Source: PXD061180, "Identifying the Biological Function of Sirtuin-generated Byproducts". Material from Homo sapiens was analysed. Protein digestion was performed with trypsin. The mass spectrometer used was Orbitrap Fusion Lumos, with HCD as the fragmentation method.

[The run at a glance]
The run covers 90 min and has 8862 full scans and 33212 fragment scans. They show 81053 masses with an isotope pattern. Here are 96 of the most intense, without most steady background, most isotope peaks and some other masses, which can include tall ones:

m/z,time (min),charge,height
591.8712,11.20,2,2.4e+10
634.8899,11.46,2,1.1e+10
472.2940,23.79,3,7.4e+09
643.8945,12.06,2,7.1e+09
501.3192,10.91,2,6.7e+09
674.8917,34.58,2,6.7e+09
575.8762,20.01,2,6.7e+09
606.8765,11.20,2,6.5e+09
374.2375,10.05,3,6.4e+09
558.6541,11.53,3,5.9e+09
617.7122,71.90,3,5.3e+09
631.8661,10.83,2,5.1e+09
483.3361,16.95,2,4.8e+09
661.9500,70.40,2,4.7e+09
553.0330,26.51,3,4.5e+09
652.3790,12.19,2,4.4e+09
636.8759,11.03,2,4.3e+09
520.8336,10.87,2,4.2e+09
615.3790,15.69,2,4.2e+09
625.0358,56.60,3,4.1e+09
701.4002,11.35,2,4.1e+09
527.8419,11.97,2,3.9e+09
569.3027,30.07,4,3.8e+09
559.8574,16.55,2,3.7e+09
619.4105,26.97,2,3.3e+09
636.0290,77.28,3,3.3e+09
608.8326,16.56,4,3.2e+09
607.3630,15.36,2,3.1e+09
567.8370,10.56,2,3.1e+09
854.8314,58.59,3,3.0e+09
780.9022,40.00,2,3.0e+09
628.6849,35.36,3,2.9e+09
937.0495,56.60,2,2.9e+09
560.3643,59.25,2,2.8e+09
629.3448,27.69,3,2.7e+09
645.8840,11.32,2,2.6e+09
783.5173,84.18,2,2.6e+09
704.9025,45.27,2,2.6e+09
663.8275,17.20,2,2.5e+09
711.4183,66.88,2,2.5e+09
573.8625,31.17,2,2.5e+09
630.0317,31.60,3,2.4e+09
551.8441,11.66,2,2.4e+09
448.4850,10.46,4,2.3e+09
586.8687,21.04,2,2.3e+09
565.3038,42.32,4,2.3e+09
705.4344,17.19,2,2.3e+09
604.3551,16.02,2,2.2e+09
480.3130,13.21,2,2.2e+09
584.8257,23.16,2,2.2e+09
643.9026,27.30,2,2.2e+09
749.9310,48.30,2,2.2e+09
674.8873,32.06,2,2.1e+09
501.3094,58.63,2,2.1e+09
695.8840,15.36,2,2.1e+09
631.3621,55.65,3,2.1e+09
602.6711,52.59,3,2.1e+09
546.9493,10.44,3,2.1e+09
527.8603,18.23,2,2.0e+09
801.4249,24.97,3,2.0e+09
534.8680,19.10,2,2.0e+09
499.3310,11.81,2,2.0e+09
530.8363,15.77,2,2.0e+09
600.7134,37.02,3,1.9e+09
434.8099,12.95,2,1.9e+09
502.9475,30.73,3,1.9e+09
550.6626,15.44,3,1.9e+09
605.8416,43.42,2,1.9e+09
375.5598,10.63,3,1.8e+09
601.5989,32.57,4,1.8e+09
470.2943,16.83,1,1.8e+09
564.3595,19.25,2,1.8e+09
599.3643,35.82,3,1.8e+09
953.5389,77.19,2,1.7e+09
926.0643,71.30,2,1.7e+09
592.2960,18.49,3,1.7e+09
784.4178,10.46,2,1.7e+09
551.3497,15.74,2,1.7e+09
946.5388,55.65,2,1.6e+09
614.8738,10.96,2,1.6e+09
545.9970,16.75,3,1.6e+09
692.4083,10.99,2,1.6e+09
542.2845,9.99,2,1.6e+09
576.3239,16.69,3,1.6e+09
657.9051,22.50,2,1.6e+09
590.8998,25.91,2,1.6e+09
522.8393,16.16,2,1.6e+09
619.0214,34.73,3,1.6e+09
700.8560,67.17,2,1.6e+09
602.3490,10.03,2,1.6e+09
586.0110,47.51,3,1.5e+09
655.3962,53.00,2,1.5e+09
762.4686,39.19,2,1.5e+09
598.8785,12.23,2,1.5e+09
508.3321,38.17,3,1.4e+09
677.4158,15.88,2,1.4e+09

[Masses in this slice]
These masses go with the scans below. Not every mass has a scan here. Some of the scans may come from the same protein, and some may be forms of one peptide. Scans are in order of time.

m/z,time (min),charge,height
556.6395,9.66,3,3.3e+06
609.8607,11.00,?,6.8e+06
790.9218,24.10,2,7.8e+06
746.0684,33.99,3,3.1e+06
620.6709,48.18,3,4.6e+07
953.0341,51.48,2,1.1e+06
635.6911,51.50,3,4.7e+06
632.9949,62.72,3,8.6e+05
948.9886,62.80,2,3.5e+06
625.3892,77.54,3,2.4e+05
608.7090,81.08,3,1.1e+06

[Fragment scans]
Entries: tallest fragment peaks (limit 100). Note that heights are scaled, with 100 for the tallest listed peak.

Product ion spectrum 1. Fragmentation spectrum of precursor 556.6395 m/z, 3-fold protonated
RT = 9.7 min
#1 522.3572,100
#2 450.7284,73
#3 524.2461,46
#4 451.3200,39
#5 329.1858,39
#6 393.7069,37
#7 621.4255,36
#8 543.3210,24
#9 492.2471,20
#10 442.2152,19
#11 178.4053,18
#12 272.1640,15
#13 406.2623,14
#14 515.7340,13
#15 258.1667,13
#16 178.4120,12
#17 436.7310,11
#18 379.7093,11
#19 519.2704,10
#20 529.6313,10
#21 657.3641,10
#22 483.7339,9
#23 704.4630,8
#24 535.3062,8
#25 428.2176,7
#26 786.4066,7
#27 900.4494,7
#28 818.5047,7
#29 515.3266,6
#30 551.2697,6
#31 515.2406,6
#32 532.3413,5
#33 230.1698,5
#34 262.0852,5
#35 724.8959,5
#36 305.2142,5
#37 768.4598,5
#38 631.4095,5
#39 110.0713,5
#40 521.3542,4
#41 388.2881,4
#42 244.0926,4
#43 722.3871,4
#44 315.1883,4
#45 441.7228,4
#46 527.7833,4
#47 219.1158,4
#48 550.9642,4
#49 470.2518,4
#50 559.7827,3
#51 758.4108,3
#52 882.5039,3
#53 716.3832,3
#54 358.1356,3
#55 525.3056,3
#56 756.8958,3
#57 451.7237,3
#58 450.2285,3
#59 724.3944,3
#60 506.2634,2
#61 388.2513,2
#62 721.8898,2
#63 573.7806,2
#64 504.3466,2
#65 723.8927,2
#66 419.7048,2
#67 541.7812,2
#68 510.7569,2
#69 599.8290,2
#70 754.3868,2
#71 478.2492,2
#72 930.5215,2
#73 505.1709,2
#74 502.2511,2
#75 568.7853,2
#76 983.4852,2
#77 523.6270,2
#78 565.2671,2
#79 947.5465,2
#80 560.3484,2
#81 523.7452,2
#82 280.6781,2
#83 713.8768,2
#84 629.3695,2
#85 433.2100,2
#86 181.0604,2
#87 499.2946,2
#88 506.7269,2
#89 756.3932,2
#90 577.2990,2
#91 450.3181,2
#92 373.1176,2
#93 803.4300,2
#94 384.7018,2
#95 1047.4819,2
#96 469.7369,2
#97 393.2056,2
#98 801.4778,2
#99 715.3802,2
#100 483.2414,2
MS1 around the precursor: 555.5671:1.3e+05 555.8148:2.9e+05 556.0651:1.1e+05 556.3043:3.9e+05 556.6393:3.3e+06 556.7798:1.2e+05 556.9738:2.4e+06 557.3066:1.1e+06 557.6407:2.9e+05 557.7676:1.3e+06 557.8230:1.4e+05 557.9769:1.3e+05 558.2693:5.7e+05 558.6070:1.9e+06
Candidate sequences: {"(tmtpro)-THNENM(ox)VAK(tmtpro)": 0.99}
What each peak is:
- 451.3200: y1
- 522.3572: y2
- 621.4255: y3
- 768.4598: y4
- 882.5039: y5
- 406.2623: b1
- 543.3210: b2
- 272.1640: b2++
- 657.3641: b3
- 329.1858: b3++
- 786.4066: b4
- 393.7069: b4++
- 900.4494: b5
- 450.7284: b5++
- 1047.4819: b6
- 524.2461: b6++
- 573.7806: b7++
- 504.3466: y2-H2O
- 704.4630: y4-CH4SO
- 818.5047: y5-CH4SO
- 947.5465: y6-CH4SO
- 525.3056: b2-H2O
- 384.7018: b4-H2O++
- 441.7228: b5-H2O++
- 442.2152: b5-NH3++
- 983.4852: b6-CH4SO
- 515.2406: b6-H2O++
- 515.7340: b6-NH3++
- 565.2671: b7-NH3++
- 515.3266: a2
- 629.3695: a3
- 758.4108: a4
- 535.3062: precursor-CH4SO+++
- 550.9642: precursor-NH3+++
- 244.0926: internal NE
- 262.0852: internal NM(ox)
- 358.1356: internal NEN
- 505.1709: internal NENM(ox)
- 110.0713: immonium H
- 305.2142: cleaved tag

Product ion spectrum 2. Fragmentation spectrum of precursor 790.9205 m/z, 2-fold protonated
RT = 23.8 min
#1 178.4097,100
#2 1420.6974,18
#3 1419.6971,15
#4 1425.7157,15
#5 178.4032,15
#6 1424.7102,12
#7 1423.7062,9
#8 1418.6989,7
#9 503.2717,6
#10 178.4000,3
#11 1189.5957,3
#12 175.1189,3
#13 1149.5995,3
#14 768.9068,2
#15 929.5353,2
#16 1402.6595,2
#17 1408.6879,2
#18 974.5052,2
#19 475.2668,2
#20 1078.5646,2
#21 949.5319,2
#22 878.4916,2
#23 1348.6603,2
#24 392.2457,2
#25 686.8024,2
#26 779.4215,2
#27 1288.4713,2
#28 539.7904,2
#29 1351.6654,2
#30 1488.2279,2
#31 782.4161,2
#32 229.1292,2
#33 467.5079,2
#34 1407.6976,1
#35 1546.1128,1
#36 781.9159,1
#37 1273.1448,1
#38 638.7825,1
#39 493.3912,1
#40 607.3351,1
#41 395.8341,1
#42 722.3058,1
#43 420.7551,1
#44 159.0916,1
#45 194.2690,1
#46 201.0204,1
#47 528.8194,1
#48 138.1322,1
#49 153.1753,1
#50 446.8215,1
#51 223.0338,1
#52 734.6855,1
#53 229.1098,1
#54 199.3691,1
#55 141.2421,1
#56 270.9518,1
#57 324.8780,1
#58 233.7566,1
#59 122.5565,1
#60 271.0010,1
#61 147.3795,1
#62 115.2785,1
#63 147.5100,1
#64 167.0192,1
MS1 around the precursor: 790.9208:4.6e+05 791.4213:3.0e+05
Candidate sequences: {"(tmtpro)-SNTTAVAEAWAR": 0.90}
What each peak is:
- 175.1189: y1
- 503.2717: y4
- 974.5052: y9
- 1189.5957: y11
- 392.2457: b1
- 607.3351: b3
- 779.4215: b5
- 878.4916: b6
- 949.5319: b7
- 1078.5646: b8
- 1149.5995: b9
- 229.1292: y2-NH3
- 781.9159: precursor-H2O++
- 782.4161: precursor-NH3++
- 159.0916: immonium W

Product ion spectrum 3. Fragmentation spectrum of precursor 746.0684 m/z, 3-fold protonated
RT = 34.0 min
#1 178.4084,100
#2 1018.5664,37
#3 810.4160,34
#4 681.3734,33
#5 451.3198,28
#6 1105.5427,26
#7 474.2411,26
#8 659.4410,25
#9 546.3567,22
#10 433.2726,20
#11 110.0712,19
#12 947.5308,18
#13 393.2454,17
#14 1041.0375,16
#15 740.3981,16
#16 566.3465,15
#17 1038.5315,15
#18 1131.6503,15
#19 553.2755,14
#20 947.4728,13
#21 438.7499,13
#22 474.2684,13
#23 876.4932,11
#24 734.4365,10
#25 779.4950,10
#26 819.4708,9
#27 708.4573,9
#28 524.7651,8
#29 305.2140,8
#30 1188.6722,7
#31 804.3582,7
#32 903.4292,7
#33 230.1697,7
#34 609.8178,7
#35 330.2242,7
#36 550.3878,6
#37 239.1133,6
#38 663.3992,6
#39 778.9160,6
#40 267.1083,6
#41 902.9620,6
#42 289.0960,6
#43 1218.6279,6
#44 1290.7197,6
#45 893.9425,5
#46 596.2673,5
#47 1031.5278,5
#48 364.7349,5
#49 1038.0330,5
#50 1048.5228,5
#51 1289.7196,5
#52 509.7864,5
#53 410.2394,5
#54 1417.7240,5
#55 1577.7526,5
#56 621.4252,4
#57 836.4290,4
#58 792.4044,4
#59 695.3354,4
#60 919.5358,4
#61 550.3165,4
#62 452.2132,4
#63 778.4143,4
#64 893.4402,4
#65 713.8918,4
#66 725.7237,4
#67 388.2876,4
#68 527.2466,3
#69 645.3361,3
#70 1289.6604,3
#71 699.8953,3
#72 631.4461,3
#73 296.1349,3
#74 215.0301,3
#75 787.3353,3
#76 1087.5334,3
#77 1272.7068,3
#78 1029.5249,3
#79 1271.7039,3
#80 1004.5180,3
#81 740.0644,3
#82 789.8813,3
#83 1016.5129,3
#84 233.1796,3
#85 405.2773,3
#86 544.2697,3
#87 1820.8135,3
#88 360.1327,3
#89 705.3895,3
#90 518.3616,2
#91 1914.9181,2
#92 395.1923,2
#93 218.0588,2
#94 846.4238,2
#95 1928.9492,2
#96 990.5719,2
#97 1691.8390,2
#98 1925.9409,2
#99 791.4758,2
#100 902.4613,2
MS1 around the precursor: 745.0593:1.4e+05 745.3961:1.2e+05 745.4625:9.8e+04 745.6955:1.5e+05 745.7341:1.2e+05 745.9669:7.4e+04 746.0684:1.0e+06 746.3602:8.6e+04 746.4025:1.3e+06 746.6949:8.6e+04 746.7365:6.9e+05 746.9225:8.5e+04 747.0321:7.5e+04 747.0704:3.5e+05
Candidate sequences: {"(tmtpro)-QLLC(cam)GAAIGTHEDDK(tmtpro)": 0.99}
What each peak is:
- 451.3198: y1
- 566.3465: y2
- 681.3734: y3
- 810.4160: y4
- 947.4728: y5
- 474.2411: y5++
- 1048.5228: y6
- 524.7651: y6++
- 1105.5427: y7
- 553.2755: y7++
- 1218.6279: y8
- 609.8178: y8++
- 1289.6604: y9
- 645.3361: y9++
- 1417.7240: y11
- 1577.7526: y12
- 902.4613: y14++
- 433.2726: b1
- 546.3567: b2
- 659.4410: b3
- 819.4708: b4
- 876.4932: b5
- 947.5308: b6
- 1018.5664: b7
- 1131.6503: b8
- 1188.6722: b9
- 1289.7196: b10
- 713.8918: b11++
- 778.4143: b12++
- 893.4402: b14++
- 792.4044: y4-H2O
- 1087.5334: y7-H2O
- 544.2697: y7-H2O++
- 1271.7039: b10-H2O
- 405.2773: a1
- 518.3616: a2
- 631.4461: a3
- 791.4758: a4
- 919.5358: a6
- 990.5719: a7
- 740.0644: precursor-H2O+++
- 740.3981: precursor-NH3+++
- 218.0588: internal C(cam)G
- 239.1133: internal TH
- 267.1083: internal HE
- 289.0960: internal C(cam)GA
- 296.1349: internal GTH
- 360.1327: internal C(cam)GAA
- 110.0712: immonium H
- 305.2140: cleaved tag
- 778.9160: b12++ isotope
- 893.9425: b14++ isotope
- 1272.7068: b10-H2O isotope
- 1290.7197: b10 isotope

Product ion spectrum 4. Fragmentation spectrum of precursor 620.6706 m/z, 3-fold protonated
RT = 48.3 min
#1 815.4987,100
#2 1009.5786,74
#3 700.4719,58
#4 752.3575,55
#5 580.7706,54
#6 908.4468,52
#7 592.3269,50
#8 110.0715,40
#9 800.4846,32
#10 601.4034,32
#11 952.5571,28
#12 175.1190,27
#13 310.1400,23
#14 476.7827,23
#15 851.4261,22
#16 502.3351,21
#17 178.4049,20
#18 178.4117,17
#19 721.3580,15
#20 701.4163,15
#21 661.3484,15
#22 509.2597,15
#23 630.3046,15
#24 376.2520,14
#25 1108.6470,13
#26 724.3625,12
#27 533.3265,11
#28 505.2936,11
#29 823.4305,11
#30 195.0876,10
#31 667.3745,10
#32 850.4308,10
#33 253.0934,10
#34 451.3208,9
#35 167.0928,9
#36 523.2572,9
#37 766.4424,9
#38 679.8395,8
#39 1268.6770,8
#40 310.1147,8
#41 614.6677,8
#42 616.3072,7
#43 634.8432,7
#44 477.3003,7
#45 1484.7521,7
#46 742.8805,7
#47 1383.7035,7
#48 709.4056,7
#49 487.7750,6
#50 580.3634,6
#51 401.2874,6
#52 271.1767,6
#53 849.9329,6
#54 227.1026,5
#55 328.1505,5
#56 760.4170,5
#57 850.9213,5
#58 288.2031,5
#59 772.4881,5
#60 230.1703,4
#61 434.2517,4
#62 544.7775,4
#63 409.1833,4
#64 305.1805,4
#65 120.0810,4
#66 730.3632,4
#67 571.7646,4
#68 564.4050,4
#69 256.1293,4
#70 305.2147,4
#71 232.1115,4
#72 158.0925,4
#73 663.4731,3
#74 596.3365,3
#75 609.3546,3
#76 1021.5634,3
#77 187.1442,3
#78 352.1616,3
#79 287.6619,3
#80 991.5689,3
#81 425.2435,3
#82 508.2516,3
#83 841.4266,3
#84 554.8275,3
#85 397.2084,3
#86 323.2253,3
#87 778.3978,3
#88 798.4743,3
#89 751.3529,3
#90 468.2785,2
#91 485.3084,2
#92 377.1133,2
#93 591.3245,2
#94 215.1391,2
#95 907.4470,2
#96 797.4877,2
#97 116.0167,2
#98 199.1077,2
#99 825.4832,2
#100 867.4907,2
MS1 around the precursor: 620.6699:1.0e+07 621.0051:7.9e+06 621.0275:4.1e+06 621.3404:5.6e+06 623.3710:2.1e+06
Candidate sequences: {"(tmtpro)-ATDC(cam)VGHDVVTLLR": 0.99}
What each peak is:
- 175.1190: y1
- 288.2031: y2
- 401.2874: y3
- 502.3351: y4
- 601.4034: y5
- 700.4719: y6
- 815.4987: y7
- 952.5571: y8
- 476.7827: y8++
- 1009.5786: y9
- 505.2936: y9++
- 1108.6470: y10
- 554.8275: y10++
- 1268.6770: y11
- 634.8432: y11++
- 1383.7035: y12
- 1484.7521: y13
- 742.8805: y13++
- 376.2520: b1
- 477.3003: b2
- 592.3269: b3
- 752.3575: b4
- 851.4261: b5
- 908.4468: b6
- 523.2572: b7++
- 580.7706: b8++
- 630.3046: b9++
- 679.8395: b10++
- 730.3632: b11++
- 158.0925: y1-NH3
- 271.1767: y2-NH3
- 485.3084: y4-NH3
- 797.4877: y7-H2O
- 798.4743: y7-NH3
- 991.5689: y9-H2O
- 571.7646: b8-H2O++
- 721.3580: b11-H2O++
- 724.3625: a4
- 823.4305: a5
- 614.6677: precursor-H2O+++
- 167.0928: internal GH-CO
- 187.1442: internal TL-CO
- 195.0876: internal GH
- 215.1391: internal TL
- 253.0934: internal HD
- 310.1147: internal GHD
- 352.1616: internal HDV
- 377.1133: internal TDC(cam)
- 409.1833: internal VGHD
- 110.0715: immonium H
- 305.2147: cleaved tag

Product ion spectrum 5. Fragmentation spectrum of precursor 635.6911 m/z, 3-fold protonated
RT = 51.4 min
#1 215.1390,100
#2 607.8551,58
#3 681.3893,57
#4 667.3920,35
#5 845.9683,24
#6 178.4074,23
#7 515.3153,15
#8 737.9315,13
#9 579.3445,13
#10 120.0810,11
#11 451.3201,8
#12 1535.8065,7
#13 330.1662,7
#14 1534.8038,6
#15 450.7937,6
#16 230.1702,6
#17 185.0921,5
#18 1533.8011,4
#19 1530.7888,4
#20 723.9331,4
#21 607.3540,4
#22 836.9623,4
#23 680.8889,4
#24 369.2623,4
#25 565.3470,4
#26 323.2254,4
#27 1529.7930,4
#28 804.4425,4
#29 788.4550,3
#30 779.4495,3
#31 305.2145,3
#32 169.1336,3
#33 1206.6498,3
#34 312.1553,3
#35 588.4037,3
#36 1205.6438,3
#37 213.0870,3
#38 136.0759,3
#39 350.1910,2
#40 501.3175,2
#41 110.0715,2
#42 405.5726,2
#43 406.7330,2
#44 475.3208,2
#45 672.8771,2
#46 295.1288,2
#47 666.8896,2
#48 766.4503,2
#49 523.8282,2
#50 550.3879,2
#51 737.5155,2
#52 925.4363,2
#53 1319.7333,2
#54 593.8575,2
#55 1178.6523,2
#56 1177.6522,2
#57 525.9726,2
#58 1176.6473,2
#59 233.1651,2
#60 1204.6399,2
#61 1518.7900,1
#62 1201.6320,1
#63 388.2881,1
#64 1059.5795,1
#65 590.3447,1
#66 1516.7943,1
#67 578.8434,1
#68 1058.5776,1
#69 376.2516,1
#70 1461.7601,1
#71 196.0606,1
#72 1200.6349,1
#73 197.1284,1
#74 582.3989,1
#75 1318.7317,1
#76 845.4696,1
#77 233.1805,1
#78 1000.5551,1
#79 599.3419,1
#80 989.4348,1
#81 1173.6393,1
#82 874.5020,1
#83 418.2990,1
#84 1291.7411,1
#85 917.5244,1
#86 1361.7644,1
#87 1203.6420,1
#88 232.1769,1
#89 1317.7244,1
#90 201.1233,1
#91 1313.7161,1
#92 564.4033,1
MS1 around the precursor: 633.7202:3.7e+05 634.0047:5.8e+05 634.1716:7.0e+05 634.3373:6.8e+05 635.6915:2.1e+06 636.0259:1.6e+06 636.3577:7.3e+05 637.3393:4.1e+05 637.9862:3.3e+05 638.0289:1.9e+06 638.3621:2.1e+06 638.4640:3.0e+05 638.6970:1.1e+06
Candidate sequences: {"(tmtpro)-K(tmtpro)YEQGFITDPV": 0.99}
What each peak is:
- 215.1390: y2
- 330.1662: y3
- 737.5155: b1
- 369.2623: b1++
- 450.7937: b2++
- 515.3153: b3++
- 579.3445: b4++
- 607.8551: b5++
- 1361.7644: b6
- 681.3893: b6++
- 737.9315: b7++
- 788.4550: b8++
- 845.9683: b9++
- 197.1284: y2-H2O
- 312.1553: y3-H2O
- 599.3419: b5-NH3++
- 672.8771: b6-NH3++
- 779.4495: b8-H2O++
- 836.9623: b9-H2O++
- 185.0921: internal DP-CO
- 213.0870: internal DP
- 120.0810: immonium F
- 136.0759: immonium Y
- 305.2145: cleaved tag

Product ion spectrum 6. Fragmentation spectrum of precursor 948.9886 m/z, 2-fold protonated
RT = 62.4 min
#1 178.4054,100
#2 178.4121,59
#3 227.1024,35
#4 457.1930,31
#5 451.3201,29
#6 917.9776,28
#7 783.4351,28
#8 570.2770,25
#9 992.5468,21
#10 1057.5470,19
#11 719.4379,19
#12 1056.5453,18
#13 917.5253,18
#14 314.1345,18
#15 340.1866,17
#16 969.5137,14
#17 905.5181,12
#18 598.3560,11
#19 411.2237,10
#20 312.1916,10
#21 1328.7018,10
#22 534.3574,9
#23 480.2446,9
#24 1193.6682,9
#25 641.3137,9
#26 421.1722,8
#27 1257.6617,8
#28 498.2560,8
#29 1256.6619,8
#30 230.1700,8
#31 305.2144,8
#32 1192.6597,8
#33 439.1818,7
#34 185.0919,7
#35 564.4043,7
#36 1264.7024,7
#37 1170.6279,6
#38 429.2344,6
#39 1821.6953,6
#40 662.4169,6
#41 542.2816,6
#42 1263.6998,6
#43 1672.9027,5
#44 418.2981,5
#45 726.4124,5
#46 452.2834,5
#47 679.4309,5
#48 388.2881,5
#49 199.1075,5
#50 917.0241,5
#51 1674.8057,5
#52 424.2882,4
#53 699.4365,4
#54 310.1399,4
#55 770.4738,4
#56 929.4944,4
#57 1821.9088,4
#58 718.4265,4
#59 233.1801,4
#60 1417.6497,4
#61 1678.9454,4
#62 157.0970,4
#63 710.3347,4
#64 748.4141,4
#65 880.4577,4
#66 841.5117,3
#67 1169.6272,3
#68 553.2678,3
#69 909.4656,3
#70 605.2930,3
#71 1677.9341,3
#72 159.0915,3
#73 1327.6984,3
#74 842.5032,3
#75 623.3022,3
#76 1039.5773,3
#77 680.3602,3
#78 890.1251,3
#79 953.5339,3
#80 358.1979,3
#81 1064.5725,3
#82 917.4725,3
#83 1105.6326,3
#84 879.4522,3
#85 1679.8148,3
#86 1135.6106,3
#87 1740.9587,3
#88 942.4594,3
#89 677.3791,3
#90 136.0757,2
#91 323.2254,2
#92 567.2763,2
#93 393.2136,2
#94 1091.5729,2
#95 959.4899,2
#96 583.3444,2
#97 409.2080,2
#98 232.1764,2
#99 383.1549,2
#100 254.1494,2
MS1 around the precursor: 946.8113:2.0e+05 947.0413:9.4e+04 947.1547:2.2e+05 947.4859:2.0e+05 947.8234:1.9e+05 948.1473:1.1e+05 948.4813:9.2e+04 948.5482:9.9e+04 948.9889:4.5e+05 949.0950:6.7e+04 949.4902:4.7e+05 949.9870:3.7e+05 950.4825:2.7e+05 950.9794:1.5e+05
Candidate sequences: {"(ac)-TSPEIASLSWGQM(ox)K(tmtpro)": 0.99}
What each peak is:
- 451.3201: y1
- 598.3560: y2
- 726.4124: y3
- 783.4351: y4
- 969.5137: y5
- 1056.5453: y6
- 1169.6272: y7
- 1256.6619: y8
- 1327.6984: y9
- 457.1930: b4
- 570.2770: b5
- 641.3137: b6
- 534.3574: y2-CH4SO
- 662.4169: y3-CH4SO
- 719.4379: y4-CH4SO
- 905.5181: y5-CH4SO
- 992.5468: y6-CH4SO
- 1105.6326: y7-CH4SO
- 1192.6597: y8-CH4SO
- 1263.6998: y9-CH4SO
- 310.1399: b3-H2O
- 439.1818: b4-H2O
- 623.3022: b6-H2O
- 710.3347: b7-H2O
- 542.2816: a5
- 314.1345: internal SPE
- 340.1866: internal PEI
- 411.2237: internal PEIA
- 498.2560: internal PEIAS
- 159.0915: immonium W
- 305.2144: cleaved tag
- 1057.5470: y6 isotope
- 1193.6682: y8-CH4SO isotope
- 1257.6617: y8 isotope
- 1264.7024: y9-CH4SO isotope

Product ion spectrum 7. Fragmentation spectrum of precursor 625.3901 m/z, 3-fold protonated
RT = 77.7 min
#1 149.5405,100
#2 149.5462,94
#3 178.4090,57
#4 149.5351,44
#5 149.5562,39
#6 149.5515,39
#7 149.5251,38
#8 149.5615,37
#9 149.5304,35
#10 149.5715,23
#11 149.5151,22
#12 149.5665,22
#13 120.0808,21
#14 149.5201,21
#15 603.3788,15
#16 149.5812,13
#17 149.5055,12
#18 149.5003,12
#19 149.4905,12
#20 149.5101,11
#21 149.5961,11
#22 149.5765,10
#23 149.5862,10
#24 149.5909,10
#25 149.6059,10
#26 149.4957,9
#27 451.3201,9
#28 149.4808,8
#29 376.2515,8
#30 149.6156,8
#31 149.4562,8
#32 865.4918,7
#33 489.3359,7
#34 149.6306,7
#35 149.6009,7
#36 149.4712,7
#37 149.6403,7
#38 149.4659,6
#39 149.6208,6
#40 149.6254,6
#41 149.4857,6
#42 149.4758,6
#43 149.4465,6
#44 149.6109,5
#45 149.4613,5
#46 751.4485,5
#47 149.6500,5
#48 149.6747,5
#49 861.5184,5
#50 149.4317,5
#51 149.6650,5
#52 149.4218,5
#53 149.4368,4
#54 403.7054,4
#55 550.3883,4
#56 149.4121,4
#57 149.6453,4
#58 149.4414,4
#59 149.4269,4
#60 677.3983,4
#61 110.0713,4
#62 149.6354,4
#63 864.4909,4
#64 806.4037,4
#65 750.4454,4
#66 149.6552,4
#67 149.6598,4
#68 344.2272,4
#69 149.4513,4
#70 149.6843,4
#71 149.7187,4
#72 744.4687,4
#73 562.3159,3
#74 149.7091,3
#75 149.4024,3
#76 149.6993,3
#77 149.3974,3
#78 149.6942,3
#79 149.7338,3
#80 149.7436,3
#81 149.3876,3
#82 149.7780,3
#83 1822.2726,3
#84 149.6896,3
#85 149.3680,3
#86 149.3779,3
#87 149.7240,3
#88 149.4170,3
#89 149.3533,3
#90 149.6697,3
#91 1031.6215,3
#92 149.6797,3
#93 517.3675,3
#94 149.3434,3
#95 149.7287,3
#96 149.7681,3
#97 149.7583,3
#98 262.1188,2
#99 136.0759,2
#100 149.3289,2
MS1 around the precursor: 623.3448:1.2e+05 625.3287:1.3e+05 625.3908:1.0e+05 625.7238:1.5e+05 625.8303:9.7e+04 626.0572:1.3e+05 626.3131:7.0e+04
Candidate sequences: {"(tmtpro)-VLC(cam)LAVAVGHVK(tmtpro)": 0.90}
What each peak is:
- 451.3201: y1
- 550.3883: y2
- 344.2272: y3++
- 744.4687: y4
- 517.3675: b2
- 677.3983: b3
- 861.5184: b5
- 1031.6215: b7
- 110.0713: immonium H

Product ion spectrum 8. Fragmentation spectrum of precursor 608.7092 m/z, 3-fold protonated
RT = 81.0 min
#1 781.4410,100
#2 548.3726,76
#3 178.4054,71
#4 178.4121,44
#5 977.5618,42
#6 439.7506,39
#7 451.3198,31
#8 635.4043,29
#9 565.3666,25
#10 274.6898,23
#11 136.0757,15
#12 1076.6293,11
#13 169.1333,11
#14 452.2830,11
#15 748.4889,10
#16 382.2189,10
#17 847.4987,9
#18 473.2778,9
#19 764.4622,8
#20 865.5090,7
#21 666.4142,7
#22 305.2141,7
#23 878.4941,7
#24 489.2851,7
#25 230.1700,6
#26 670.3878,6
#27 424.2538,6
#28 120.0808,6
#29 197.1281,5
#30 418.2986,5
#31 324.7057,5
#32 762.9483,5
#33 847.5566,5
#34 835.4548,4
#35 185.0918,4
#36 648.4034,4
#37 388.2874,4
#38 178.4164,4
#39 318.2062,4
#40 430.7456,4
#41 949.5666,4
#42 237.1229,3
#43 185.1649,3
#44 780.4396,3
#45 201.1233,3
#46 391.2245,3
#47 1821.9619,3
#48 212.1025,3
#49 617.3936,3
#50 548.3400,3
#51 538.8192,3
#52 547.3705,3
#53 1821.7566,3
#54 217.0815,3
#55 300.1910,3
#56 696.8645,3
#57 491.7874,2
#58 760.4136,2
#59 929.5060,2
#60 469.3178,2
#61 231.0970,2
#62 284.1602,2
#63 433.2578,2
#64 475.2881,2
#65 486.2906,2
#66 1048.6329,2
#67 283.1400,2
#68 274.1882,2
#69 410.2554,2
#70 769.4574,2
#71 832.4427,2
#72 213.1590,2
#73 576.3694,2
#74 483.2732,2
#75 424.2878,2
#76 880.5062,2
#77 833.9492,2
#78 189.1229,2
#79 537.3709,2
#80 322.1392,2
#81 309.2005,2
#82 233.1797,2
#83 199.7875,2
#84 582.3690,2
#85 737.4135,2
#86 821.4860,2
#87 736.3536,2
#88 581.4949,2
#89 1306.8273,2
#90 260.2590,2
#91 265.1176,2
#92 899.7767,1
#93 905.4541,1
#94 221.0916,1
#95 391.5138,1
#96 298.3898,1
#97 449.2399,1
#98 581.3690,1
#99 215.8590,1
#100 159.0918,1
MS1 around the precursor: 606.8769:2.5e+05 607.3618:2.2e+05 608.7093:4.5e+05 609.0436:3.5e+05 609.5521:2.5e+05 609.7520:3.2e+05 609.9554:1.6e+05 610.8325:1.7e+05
Candidate sequences: {"(tmtpro)-FITDPVVLSPK(tmtpro)": 0.99}
What each peak is:
- 451.3198: y1
- 548.3726: y2
- 274.6898: y2++
- 635.4043: y3
- 318.2062: y3++
- 748.4889: y4
- 847.5566: y5
- 452.2830: b1
- 565.3666: b2
- 666.4142: b3
- 781.4410: b4
- 878.4941: b5
- 977.5618: b6
- 1076.6293: b7
- 617.3936: y3-H2O
- 309.2005: y3-H2O++
- 648.4034: b3-H2O
- 537.3709: a2
- 949.5666: a6
- 1048.6329: a7
- 169.1333: internal PV-CO
- 185.0918: internal SP
- 185.1649: internal VL-CO
- 197.1281: internal PV
- 201.1233: internal LS
- 213.1590: internal VL
- 217.0815: internal TD
- 300.1910: internal VLS
- 120.0808: immonium F
- 305.2141: cleaved tag

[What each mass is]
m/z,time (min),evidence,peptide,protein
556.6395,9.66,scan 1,(tmtpro)-THNENM(ox)VAK(tmtpro),RPL10A
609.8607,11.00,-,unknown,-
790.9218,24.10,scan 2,(tmtpro)-SNTTAVAEAWAR,TUBA1C
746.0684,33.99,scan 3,(tmtpro)-QLLC(cam)GAAIGTHEDDK(tmtpro),IMPDH2
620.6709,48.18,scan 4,(tmtpro)-ATDC(cam)VGHDVVTLLR,HK1
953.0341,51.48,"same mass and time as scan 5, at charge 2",(tmtpro)-K(tmtpro)YEQGFITDPV,IMPDH2
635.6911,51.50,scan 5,(tmtpro)-K(tmtpro)YEQGFITDPV,IMPDH2
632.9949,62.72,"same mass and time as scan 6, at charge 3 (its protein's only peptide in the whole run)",(ac)-TSPEIASLSWGQM(ox)K(tmtpro),AAMDC (rests on one peptide)
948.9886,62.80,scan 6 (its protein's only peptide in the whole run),(ac)-TSPEIASLSWGQM(ox)K(tmtpro),AAMDC (rests on one peptide)
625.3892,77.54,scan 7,(tmtpro)-VLC(cam)LAVAVGHVK(tmtpro),RPL10A
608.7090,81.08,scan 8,(tmtpro)-FITDPVVLSPK(tmtpro),IMPDH2

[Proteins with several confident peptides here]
- Scans 1 and 7: 2 peptides of Large ribosomal subunit protein uL1 (RPL10A, P62906). These scans cover residues 139-147 and 162-173 of its 217 residues.
- Scans 3, 5 and 8: 3 peptides of Inosine-5'-monophosphate dehydrogenase 2 (IMPDH2, P12268). These scans cover residues 109-124 and 243-257 of its 514 residues.